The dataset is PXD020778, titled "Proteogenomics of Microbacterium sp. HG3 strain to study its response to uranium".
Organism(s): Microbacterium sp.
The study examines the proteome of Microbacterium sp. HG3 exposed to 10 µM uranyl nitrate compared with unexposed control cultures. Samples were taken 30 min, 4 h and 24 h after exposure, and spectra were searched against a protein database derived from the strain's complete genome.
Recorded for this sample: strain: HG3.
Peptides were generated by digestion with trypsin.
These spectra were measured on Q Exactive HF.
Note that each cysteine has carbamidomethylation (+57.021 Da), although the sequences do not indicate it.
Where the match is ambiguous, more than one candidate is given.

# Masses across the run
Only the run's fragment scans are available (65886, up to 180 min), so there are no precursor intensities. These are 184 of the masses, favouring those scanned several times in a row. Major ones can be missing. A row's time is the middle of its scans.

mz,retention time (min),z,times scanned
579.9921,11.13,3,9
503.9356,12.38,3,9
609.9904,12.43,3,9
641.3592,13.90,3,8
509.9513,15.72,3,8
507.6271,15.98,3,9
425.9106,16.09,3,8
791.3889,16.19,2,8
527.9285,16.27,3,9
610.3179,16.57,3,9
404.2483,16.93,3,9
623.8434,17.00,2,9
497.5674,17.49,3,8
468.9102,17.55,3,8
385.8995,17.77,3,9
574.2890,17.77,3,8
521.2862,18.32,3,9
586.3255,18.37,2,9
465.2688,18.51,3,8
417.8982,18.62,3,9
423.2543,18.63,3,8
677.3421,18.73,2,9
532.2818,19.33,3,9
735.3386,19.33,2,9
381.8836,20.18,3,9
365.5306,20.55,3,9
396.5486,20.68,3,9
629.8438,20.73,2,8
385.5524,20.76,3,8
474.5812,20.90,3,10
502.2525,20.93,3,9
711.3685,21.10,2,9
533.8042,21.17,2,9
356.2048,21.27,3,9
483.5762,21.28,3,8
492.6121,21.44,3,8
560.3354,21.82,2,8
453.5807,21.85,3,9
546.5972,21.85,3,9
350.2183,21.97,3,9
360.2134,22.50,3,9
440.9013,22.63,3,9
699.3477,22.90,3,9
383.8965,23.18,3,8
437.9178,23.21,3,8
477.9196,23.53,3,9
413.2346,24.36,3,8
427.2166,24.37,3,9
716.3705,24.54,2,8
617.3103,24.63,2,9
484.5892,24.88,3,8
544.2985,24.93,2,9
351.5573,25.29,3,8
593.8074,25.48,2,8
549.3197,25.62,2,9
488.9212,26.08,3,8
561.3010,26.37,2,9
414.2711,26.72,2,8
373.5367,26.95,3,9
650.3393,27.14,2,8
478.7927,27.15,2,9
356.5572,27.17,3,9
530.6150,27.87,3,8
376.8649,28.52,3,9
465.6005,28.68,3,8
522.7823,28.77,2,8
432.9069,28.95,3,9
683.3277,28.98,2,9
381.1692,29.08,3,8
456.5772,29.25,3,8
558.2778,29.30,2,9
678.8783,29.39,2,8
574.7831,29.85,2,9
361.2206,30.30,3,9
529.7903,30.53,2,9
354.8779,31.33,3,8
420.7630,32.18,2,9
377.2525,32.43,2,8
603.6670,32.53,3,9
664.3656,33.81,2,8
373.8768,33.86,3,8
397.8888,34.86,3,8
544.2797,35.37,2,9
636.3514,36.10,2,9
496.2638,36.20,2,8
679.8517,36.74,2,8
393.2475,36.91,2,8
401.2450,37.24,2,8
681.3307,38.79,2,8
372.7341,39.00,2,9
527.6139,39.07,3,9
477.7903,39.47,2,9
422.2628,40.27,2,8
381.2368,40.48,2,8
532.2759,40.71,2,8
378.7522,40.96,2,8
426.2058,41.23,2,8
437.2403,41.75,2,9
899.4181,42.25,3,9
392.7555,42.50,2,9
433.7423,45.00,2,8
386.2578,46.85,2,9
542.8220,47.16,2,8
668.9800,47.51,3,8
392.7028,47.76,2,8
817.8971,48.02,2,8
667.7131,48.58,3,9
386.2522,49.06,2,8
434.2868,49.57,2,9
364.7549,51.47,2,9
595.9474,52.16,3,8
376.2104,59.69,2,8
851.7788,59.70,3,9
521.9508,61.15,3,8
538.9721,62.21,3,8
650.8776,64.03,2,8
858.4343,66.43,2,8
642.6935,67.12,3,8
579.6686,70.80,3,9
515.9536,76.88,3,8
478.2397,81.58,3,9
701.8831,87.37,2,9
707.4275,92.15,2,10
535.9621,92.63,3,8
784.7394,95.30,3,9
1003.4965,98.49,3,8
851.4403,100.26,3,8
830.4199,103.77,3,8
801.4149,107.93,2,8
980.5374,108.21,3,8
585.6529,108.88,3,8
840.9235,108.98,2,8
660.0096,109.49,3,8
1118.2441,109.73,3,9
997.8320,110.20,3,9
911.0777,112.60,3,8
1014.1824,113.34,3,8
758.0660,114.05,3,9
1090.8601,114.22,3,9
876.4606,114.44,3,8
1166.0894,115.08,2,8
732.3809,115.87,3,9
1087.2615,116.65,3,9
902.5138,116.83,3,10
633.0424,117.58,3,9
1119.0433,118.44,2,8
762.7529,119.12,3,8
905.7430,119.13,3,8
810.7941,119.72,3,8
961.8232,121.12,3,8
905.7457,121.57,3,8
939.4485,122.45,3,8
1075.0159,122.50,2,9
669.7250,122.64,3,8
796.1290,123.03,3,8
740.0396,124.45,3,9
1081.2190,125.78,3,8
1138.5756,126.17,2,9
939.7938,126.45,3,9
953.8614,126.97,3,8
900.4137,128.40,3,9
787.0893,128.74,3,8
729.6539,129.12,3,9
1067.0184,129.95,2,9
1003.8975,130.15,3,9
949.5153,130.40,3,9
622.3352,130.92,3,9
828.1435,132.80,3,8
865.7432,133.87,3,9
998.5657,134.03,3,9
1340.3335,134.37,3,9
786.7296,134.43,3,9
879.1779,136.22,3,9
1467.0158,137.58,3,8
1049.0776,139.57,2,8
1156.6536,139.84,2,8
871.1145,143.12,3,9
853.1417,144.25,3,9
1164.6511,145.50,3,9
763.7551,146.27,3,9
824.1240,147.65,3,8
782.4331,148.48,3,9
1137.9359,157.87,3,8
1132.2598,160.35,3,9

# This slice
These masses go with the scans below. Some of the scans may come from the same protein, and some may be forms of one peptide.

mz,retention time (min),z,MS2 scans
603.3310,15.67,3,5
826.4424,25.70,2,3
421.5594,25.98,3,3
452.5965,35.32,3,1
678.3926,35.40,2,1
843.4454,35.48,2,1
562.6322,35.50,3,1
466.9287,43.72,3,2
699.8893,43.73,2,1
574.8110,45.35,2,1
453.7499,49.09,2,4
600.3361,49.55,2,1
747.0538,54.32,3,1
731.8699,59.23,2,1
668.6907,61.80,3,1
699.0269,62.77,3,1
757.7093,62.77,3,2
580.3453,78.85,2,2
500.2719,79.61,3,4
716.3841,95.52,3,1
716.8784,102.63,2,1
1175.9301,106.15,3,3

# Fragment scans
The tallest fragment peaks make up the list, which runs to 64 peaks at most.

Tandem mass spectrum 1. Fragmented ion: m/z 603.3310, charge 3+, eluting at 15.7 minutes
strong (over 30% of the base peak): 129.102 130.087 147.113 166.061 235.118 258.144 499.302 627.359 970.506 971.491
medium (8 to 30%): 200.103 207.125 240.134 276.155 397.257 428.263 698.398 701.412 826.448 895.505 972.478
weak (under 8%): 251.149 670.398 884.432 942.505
Interpretation: RSALAQAQSGHVAAALEK (99%)
From: Hydroxymethylbilane synthase (hemC, A0ACD4B553, Microbacterium maritypicum)
Marked peaks:
147.113	y1
276.155	y2
701.412	y7
895.505	y9
428.263	b4
499.302	b5
627.359	b6
698.398	b7
826.448	b8
970.506	b10
129.102	y1-H2O
130.087	y1-NH3
258.144	y2-H2O
670.398	a7
200.103	internal-AQ

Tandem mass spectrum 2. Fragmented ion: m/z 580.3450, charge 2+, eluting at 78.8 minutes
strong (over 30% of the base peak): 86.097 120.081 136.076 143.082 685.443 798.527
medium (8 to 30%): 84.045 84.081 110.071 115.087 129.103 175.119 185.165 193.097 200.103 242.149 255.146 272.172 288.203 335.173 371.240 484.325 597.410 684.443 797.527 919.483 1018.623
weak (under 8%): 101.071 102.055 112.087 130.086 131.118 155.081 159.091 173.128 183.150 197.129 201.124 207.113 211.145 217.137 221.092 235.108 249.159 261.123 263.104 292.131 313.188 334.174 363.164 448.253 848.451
Interpretation: AAGYLSILVPR (99%)
Marked peaks:
175.119	y1
272.172	y2
371.240	y3
484.325	y4
597.410	y5
684.443	y6
797.527	y7
143.082	b2
200.103	b3
363.164	b4
255.146	y2-NH3
115.087	a2
335.173	a4
173.128	internal-LS-CO
193.097	internal-GY-CO
197.129	internal-VP
201.124	internal-LS
221.092	internal-GY
292.131	internal-AGY
334.174	internal-GYL
86.097	imm(L/I)
112.087	imm(R-NH3)
136.076	imm(Y)

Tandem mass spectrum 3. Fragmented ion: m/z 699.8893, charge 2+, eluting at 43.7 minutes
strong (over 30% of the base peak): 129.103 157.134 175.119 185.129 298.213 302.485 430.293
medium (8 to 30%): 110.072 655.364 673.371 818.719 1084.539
Interpretation: ALIAELDAGDRVR (90%)
Marked peaks:
175.119	y1
430.293	y3
673.371	y6
185.129	b2
298.213	b3
655.364	y6-H2O
1084.539	y10-NH3
157.134	a2

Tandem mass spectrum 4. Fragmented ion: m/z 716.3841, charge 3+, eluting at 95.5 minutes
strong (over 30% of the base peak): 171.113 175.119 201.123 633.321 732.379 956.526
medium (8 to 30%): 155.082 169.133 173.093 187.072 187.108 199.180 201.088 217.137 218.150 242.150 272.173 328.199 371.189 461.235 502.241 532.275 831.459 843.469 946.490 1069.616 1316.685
Interpretation: GLAEMLKGGVIMDVVTADQAK as its M+1 isotope (99%)
Marked peaks:
218.150	y2
461.235	y4
532.275	y5
633.321	y6
732.379	y7
831.459	y8
946.490	y9
171.113	b2
242.150	b3
371.189	b4
502.241	b5
956.526	b10
1069.616	b11
201.123	y2-NH3
328.199	y3-H2O
155.082	internal-TA-H2O
173.093	internal-TA
187.072	internal-AD
201.088	internal-AE

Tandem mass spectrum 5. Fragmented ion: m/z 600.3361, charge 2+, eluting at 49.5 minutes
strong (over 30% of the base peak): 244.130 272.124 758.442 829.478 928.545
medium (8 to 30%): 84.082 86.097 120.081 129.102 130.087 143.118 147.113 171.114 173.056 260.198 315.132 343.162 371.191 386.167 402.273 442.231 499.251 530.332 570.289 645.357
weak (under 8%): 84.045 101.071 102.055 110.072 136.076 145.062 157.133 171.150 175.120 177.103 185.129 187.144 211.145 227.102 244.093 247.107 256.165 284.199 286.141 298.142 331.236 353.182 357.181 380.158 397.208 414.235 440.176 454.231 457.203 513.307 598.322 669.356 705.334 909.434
Interpretation: DGVVAIDQAAIK (99%)
Marked peaks:
147.113	y1
260.198	y2
331.236	y3
402.273	y4
530.332	y5
645.357	y6
758.442	y7
829.478	y8
928.545	y9
173.056	b2
272.124	b3
371.191	b4
442.231	b5
129.102	y1-H2O
130.087	y1-NH3
513.307	y5-NH3
353.182	b4-H2O
145.062	a2
244.130	a3
414.235	a5
143.118	internal-VA-CO
157.133	internal-AI-CO
171.114	internal-VA
185.129	internal-AI
244.093	internal-DQ
256.165	internal-GVV
284.199	internal-VAI
315.132	internal-DQA
386.167	internal-DQAA
84.045	imm(Q-NH3)
84.082	imm(K-NH3)
86.097	imm(L/I)
101.071	imm(Q)

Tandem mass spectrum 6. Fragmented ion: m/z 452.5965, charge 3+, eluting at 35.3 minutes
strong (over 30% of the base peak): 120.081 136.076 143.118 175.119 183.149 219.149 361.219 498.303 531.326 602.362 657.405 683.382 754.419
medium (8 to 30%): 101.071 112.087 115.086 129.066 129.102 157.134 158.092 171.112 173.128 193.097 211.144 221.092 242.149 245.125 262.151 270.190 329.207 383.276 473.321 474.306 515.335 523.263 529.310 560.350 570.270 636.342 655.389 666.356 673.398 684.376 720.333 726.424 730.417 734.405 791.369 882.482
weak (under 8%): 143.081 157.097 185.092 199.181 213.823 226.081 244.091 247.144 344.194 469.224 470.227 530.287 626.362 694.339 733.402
Interpretation: RLLDQGAAGLVSR (99%)
From: Hydroxymethylbilane synthase (hemC, A0ACD4B553, Microbacterium maritypicum)
Marked peaks:
175.119	y1
262.151	y2
361.219	y3
474.306	y4
531.326	y5
602.362	y6
673.398	y7
730.417	y8
270.190	b2
383.276	b3
498.303	b4
626.362	b5
683.382	b6
754.419	b7
882.482	b9
158.092	y1-NH3
245.125	y2-NH3
344.194	y3-NH3
655.389	y7-H2O
666.356	b6-NH3
726.424	a7
115.086	internal-AA-CO
129.066	internal-GA
143.081	internal-AA
143.118	internal-GL-CO
171.112	internal-GL
242.149	internal-AGL
244.091	internal-DQ
101.071	imm(Q)
112.087	imm(R-NH3)

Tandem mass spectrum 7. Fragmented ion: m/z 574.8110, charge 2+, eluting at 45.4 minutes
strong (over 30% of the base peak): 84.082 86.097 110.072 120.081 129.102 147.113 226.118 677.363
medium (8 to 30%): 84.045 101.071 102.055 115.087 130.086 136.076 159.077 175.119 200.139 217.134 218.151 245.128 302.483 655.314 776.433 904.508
Interpretation: FPQVTGAVMAK (99%)
Marked peaks:
147.113	y1
218.151	y2
677.363	y7
776.433	y8
245.128	b2
129.102	y1-H2O
130.086	y1-NH3
200.139	y2-H2O
217.134	a2
84.045	imm(Q-NH3)
84.082	imm(K-NH3)
101.071	imm(Q)
120.081	imm(F)

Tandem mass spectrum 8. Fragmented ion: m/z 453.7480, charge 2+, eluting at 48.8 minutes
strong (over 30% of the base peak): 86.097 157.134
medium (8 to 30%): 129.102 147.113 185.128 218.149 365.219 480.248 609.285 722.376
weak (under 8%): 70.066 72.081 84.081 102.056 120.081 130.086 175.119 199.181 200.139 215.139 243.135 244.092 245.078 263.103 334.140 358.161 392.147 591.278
Interpretation: ALIEDFAK (90%)
From: Molecular chaperone DnaJ (dnaJ, A0ACD4BAN5, Microbacterium maritypicum)
Marked peaks:
147.113	y1
218.149	y2
365.219	y3
480.248	y4
609.285	y5
722.376	y6
185.128	b2
129.102	y1-H2O
130.086	y1-NH3
200.139	y2-H2O
591.278	y5-H2O
157.134	a2
215.139	internal-IE-CO
243.135	internal-IE
245.078	internal-ED
263.103	internal-DF
334.140	internal-DFA
358.161	internal-IED
392.147	internal-EDF
84.081	imm(K-NH3)
86.097	imm(L/I)
102.056	imm(E)
120.081	imm(F)

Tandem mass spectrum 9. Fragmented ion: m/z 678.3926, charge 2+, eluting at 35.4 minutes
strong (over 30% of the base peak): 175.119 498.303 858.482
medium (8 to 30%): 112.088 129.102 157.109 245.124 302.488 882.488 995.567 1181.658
The same neutral mass as scan 6, in a different charge state and at about the same time. Recurring here: that scan's b4, b9 and y1.
Interpretation: RLLDQGAAGLVSR (90%)
From: Hydroxymethylbilane synthase (hemC, A0ACD4B553, Microbacterium maritypicum)
Marked peaks:
175.119	y1
858.482	y9
498.303	b4
882.488	b9
995.567	b10
1181.658	b12
157.109	y1-H2O
245.124	y2-NH3
112.088	imm(R-NH3)

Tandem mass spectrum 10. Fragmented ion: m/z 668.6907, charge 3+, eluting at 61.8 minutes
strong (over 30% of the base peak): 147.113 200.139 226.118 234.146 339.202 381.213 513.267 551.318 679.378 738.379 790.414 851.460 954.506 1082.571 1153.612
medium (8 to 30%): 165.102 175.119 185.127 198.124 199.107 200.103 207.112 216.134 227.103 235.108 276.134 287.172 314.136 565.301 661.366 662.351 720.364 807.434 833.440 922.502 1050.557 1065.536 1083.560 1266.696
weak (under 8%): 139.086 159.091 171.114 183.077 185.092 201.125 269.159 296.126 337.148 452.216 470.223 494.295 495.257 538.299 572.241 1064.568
Interpretation: AKSPEPQLAQFQQGLFSK (99%)
From: Molecular chaperone DnaJ (dnaJ, A0ACD4BAN5, Microbacterium maritypicum)
Marked peaks:
147.113	y1
234.146	y2
381.213	y3
494.295	y4
551.318	y5
679.378	y6
807.434	y7
954.506	y8
1082.571	y9
1153.612	y10
1266.696	y11
200.139	b2
287.172	b3
513.267	b5
738.379	b7
851.460	b8
922.502	b9
1050.557	b10
216.134	y2-H2O
661.366	y6-H2O
662.351	y6-NH3
790.414	y7-NH3
1065.536	y9-NH3
269.159	b3-H2O
495.257	b5-H2O
720.364	b7-H2O
171.114	internal-GL
185.092	internal-SP
185.127	internal-LA
198.124	internal-PQ-CO
199.107	internal-PE-CO
200.103	internal-AQ
207.112	internal-FS-CO
226.118	internal-PQ
227.103	internal-PE
235.108	internal-FS
276.134	internal-QF
296.126	internal-SPE-H2O
314.136	internal-SPE
339.202	internal-PQL
452.216	internal-PEPQ
538.299	internal-PQLAQ
565.301	internal-PEPQL

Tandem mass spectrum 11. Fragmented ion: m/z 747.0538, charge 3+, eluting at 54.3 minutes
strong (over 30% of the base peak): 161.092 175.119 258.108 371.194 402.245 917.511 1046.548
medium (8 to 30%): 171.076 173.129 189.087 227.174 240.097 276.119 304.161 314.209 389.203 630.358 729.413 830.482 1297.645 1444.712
Interpretation: TSSLLVGHFNHESTVLDGGLR (99%)
Marked peaks:
175.119	y1
402.245	y4
630.358	y6
830.482	y8
917.511	y9
1046.548	y10
1297.645	y12
1444.712	y13
189.087	b2
276.119	b3
389.203	b4
171.076	b2-H2O
258.108	b3-H2O
371.194	b4-H2O
161.092	a2
227.174	internal-LL
314.209	internal-SLL

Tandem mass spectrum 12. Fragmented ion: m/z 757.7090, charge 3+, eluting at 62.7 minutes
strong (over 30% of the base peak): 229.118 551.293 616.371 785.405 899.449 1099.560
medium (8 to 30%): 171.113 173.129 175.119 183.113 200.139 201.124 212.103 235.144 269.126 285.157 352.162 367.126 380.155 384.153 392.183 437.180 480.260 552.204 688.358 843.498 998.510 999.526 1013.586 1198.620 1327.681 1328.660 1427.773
Interpretation: AGGPNGDLYVEVTVNPHAAFSR (90%)
From: Molecular chaperone DnaJ (dnaJ, A0ACD4BAN5, Microbacterium maritypicum)
Marked peaks:
175.119	y1
480.260	y4
551.293	y5
688.358	y6
785.405	y7
899.449	y8
998.510	y9
1099.560	y10
1198.620	y11
1327.681	y12
380.155	b5-NH3
437.180	b6-NH3
552.204	b7-NH3
173.129	internal-VT-CO
183.113	internal-VT-H2O
201.124	internal-VT
212.103	internal-PN
229.118	internal-DL
269.126	internal-GPN
384.153	internal-PNGD
392.183	internal-DLY

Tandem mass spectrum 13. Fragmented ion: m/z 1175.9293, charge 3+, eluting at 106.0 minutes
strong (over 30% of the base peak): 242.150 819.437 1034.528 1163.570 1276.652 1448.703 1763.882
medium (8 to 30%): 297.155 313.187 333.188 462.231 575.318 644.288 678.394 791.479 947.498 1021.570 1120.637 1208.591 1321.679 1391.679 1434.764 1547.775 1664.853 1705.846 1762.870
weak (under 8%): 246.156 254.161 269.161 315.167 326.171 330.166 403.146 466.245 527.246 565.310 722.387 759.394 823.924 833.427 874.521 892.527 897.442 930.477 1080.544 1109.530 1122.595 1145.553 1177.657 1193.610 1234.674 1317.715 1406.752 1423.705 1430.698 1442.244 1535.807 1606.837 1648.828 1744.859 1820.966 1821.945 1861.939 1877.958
Interpretation: LQASEDPRPDVIITEVGGTVGDIESQPFLESAR (99%)
Marked peaks:
246.156	y2
333.188	y3
462.231	y4
575.318	y5
722.387	y6
819.437	y7
947.498	y8
1034.528	y9
1163.570	y10
1276.652	y11
1391.679	y12
1448.703	y13
1547.775	y14
1648.828	y15
1705.846	y16
1762.870	y17
1861.939	y18
242.150	b2
313.187	b3
644.288	b6
897.442	b8
1109.530	b10
1208.591	b11
1321.679	b12
1434.764	b13
1535.807	b14
1664.853	b15
1820.966	b17
1877.958	b18
930.477	y8-NH3
1145.553	y10-H2O
1430.698	y13-H2O
1744.859	y17-H2O
759.394	b14-H2O^2+
823.924	b15-H2O^2+
254.161	internal-PR
315.167	internal-VGGT
330.166	internal-TEV
403.146	internal-ASED
466.245	internal-DPRP
565.310	internal-PRPDV
678.394	internal-PRPDVI
1763.882	y17 isotope

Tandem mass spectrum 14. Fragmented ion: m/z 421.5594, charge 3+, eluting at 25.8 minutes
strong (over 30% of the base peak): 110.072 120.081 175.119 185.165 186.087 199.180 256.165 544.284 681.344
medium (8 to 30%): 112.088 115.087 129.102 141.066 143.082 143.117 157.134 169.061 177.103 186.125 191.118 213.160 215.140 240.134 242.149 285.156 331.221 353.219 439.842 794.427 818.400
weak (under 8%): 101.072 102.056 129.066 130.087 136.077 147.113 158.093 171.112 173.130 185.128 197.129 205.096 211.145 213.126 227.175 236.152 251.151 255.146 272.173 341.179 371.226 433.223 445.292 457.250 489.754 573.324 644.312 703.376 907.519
Interpretation: ANVLGFTNDRR (99%)
Marked peaks:
175.119	y1
331.221	y2
186.087	b2
285.156	b3
703.376	b7
644.312	y5-NH3
169.061	b2-NH3
158.093	a2
112.088	imm(R-NH3)
120.081	imm(F)
Likely interfering peptide: IVAALLHSNAPR/3 at m/z 421.25, with b2 213.160, y2 272.173, y4 457.250, y5 544.284, y6 681.344, y7 794.427

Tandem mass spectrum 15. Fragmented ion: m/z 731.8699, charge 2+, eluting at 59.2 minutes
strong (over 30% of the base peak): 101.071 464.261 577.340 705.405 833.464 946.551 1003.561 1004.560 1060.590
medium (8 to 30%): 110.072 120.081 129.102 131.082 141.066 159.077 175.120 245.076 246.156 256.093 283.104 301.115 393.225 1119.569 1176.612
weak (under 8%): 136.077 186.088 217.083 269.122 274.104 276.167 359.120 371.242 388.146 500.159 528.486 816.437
Interpretation: GTDENLQQLAFAR (99%)
From: Apolipoprotein N-acyltransferase (lnt, A0ACD4BBE1, Microbacterium maritypicum)
Marked peaks:
175.120	y1
246.156	y2
393.225	y3
464.261	y4
705.405	y6
833.464	y7
946.551	y8
1060.590	y9
159.077	b2
274.104	b3
816.437	y7-NH3
141.066	b2-H2O
256.093	b3-H2O
500.159	b5-NH3
131.082	a2
217.083	internal-TD
245.076	internal-DE
359.120	internal-DEN
101.071	imm(Q)
120.081	imm(F)

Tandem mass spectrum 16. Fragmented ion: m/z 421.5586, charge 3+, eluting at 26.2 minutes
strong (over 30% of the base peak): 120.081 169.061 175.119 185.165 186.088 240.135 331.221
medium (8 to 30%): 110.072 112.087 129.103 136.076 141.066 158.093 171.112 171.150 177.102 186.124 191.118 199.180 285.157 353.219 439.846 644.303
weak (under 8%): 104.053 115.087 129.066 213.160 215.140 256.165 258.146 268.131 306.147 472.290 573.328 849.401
Same precursor as scan 14 and at about the same time. Recurring here: that scan's b2, b3, y1 and y2.
Interpretation: ANVLGFTNDRR (90%)
Marked peaks:
175.119	y1
331.221	y2
186.088	b2
285.157	b3
644.303	y5-NH3
169.061	b2-NH3
268.131	b3-NH3
158.093	a2
171.112	internal-LG
185.165	internal-VL-CO
213.160	internal-VL
306.147	internal-GFT
112.087	imm(R-NH3)
120.081	imm(F)

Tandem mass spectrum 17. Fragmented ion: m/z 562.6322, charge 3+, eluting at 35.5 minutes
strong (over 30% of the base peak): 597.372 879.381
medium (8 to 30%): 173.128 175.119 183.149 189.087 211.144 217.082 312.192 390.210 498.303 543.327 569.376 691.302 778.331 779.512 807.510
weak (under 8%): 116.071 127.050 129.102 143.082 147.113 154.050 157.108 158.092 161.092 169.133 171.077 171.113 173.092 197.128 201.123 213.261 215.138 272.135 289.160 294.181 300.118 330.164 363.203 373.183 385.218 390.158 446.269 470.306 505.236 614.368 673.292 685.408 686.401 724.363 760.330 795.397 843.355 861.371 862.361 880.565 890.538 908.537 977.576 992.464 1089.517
Interpretation: RVELVPITSEGDTNR (99%)
From: Hydroxymethylbilane synthase (hemC, A0ACD4B553, Microbacterium maritypicum)
Marked peaks:
175.119	y1
289.160	y2
390.210	y3
505.236	y4
691.302	y6
778.331	y7
879.381	y8
992.464	y9
1089.517	y10
385.218	b3
498.303	b4
597.372	b5
807.510	b7
157.108	y1-H2O
158.092	y1-NH3
272.135	y2-NH3
373.183	y3-NH3
673.292	y6-H2O
861.371	y8-H2O
862.361	y8-NH3
890.538	b8-H2O
446.269	b8-NH3^2+
977.576	b9-H2O
470.306	a4
569.376	a5
779.512	a7
161.092	internal-TS-CO
169.133	internal-VP-CO
171.077	internal-TS-H2O
183.149	internal-PI-CO
189.087	internal-TS
197.128	internal-VP
211.144	internal-PI
215.138	internal-IT
217.082	internal-SE
294.181	internal-PIT-H2O
312.192	internal-PIT

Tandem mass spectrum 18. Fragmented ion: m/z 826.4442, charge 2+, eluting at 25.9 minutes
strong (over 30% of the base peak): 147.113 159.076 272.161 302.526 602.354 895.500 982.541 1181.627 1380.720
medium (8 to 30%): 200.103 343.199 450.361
Relative to scan 1, this peptide measures about 156.10 Da lighter. The peaks in common include scan 1's y1 and y9. Moved by the same mass: scan 1's b4 to 272.161 (b3 here), b5 to 343.199 (b4 here).
Interpretation: SALAQAQSGHVAAALEK (99%)
From: Hydroxymethylbilane synthase (hemC, A0ACD4B553, Microbacterium maritypicum)
Marked peaks:
147.113	y1
602.354	y6
895.500	y9
982.541	y10
1181.627	y12
1380.720	y14
159.076	b2
272.161	b3
343.199	b4
200.103	internal-AQ

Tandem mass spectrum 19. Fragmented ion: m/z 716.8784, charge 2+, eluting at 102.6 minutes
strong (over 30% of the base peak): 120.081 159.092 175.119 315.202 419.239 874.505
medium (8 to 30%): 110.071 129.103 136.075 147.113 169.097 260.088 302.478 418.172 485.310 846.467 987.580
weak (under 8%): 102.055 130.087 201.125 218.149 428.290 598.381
Interpretation: SGDWLFEIGLPAK (99%)
From: Glutaminase A (glsA, A0ACD4B344, Microbacterium maritypicum)
Marked peaks:
147.113	y1
218.149	y2
315.202	y3
428.290	y4
485.310	y5
598.381	y6
874.505	y8
987.580	y9
260.088	b3
129.103	y1-H2O
130.087	y1-NH3
201.125	y2-NH3
169.097	internal-PA
102.055	imm(E)
120.081	imm(F)
159.092	imm(W)

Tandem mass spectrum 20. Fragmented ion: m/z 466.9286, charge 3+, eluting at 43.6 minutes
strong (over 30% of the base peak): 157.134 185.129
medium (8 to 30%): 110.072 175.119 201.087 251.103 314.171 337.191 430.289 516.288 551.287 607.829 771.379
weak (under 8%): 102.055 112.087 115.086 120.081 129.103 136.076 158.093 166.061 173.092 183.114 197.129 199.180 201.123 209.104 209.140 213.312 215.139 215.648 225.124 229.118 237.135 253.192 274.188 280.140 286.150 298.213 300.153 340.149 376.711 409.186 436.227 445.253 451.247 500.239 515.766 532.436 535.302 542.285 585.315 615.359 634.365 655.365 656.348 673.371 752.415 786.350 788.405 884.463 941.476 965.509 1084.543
The same neutral mass as scan 3, in a different charge state and at about the same time. The peaks in common include that scan's b2, b3, y1, y3 and y6.
Interpretation: ALIAELDAGDRVR (99%)
Marked peaks:
175.119	y1
274.188	y2
430.289	y3
215.648	y3^2+
673.371	y6
337.191	y6^2+
788.405	y7
451.247	y8^2+
515.766	y9^2+
551.287	y10^2+
607.829	y11^2+
185.129	b2
298.213	b3
158.093	y1-NH3
585.315	y5-NH3
655.365	y6-H2O
656.348	y6-NH3
771.379	y7-NH3
884.463	y8-NH3
1084.543	y10-NH3
542.285	y10-H2O^2+
157.134	a2
173.092	internal-AE-CO
201.087	internal-AE
201.123	internal-LD-CO
229.118	internal-LD
314.171	internal-IAE
102.055	imm(E)
112.087	imm(R-NH3)

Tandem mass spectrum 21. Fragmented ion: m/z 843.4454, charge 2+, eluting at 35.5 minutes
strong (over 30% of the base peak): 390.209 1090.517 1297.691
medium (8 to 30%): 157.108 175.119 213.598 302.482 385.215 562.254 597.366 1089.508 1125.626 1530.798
Same neutral mass as scan 17, in a different charge state and at about the same time. The peaks in common include scan 17's b3, b5, y1, y3 and y10.
Interpretation: RVELVPITSEGDTNR (90%)
From: Hydroxymethylbilane synthase (hemC, A0ACD4B553, Microbacterium maritypicum)
Marked peaks:
175.119	y1
390.209	y3
562.254	y5
1089.508	y10
385.215	b3
597.366	b5
157.108	y1-H2O

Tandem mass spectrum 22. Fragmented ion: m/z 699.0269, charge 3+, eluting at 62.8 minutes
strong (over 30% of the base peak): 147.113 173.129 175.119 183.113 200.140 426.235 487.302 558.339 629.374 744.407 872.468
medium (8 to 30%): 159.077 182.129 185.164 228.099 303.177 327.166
Interpretation: TGSVVVGYTATDAGADAAALGAR as its M+1 isotope (90%)
From: Universal stress protein (NMQ05_14305, A0ACD4B3Q7, Microbacterium maritypicum)
Marked peaks:
175.119	y1
303.177	y3
487.302	y5
558.339	y6
629.374	y7
744.407	y8
872.468	y10
159.077	b2
228.099	b3-H2O
327.166	b4-H2O
426.235	b5-H2O

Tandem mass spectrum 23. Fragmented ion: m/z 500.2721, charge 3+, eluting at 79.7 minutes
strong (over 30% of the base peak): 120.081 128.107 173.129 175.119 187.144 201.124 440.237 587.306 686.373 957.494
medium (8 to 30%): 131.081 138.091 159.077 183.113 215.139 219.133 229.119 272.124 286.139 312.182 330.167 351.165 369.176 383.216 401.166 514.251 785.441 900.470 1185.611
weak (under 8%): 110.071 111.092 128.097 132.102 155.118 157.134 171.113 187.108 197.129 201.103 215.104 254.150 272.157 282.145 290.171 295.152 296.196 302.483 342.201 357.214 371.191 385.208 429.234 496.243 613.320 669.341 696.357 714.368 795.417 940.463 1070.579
Interpretation: VTLDLGDVVFGAHR (99%)
From: Molecular chaperone DnaJ (dnaJ, A0ACD4BAN5, Microbacterium maritypicum)
Marked peaks:
175.119	y1
312.182	y2
383.216	y3
440.237	y4
587.306	y5
686.373	y6
785.441	y7
900.470	y8
957.494	y9
1070.579	y10
1185.611	y11
201.124	b2
429.234	b4
714.368	b7
295.152	y2-NH3
669.341	y6-NH3
940.463	y9-NH3
183.113	b2-H2O
296.196	b3-H2O
696.357	b7-H2O
173.129	a2
171.113	internal-LG
187.108	internal-DV-CO
187.144	internal-TL-CO
197.129	internal-TL-H2O
215.104	internal-DV
215.139	internal-TL
229.119	internal-LD
272.124	internal-GDV
286.139	internal-DLG
330.167	internal-TLD
342.201	internal-LDL
371.191	internal-GDVV
385.208	internal-LGDV
401.166	internal-DLGD
110.071	imm(H)
120.081	imm(F)

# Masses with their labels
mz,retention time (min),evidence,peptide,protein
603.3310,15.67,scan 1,RSALAQAQSGHVAAALEK,hemC
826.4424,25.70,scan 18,SALAQAQSGHVAAALEK,hemC
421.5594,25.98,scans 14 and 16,ANVLGFTNDRR,-
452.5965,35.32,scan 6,RLLDQGAAGLVSR,hemC
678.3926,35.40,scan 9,RLLDQGAAGLVSR,hemC
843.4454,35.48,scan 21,RVELVPITSEGDTNR,hemC
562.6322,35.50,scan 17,RVELVPITSEGDTNR,hemC
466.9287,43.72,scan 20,ALIAELDAGDRVR,-
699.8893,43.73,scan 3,ALIAELDAGDRVR,-
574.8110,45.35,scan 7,FPQVTGAVMAK,-
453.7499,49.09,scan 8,ALIEDFAK,dnaJ
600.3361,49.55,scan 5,DGVVAIDQAAIK,-
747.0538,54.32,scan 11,TSSLLVGHFNHESTVLDGGLR,-
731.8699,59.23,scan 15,GTDENLQQLAFAR,lnt
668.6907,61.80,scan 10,AKSPEPQLAQFQQGLFSK,dnaJ
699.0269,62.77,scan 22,TGSVVVGYTATDAGADAAALGAR as its M+1 isotope,Universal stress protein (A0ACD4B3Q7)
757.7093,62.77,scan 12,AGGPNGDLYVEVTVNPHAAFSR,dnaJ
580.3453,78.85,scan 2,AAGYLSILVPR,-
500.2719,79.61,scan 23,VTLDLGDVVFGAHR,dnaJ
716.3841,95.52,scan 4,GLAEMLKGGVIMDVVTADQAK as its M+1 isotope,-
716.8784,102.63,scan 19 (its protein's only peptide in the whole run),SGDWLFEIGLPAK,glsA (rests on one peptide)
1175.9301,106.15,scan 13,LQASEDPRPDVIITEVGGTVGDIESQPFLESAR,-

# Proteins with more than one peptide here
- Scans 1, 6, 9, 17, 18 and 21: 4 peptides of Hydroxymethylbilane synthase (hemC, A0ACD4B553, Microbacterium maritypicum). These scans cover residues 11-28, 33-47 and 315-327 of its 331 residues.
- Scans 8, 10, 12 and 23: 4 peptides of Molecular chaperone DnaJ (dnaJ, A0ACD4BAN5, Microbacterium maritypicum). These scans cover residues 115-128, 235-256, 337-344 and 346-363 of its 371 residues.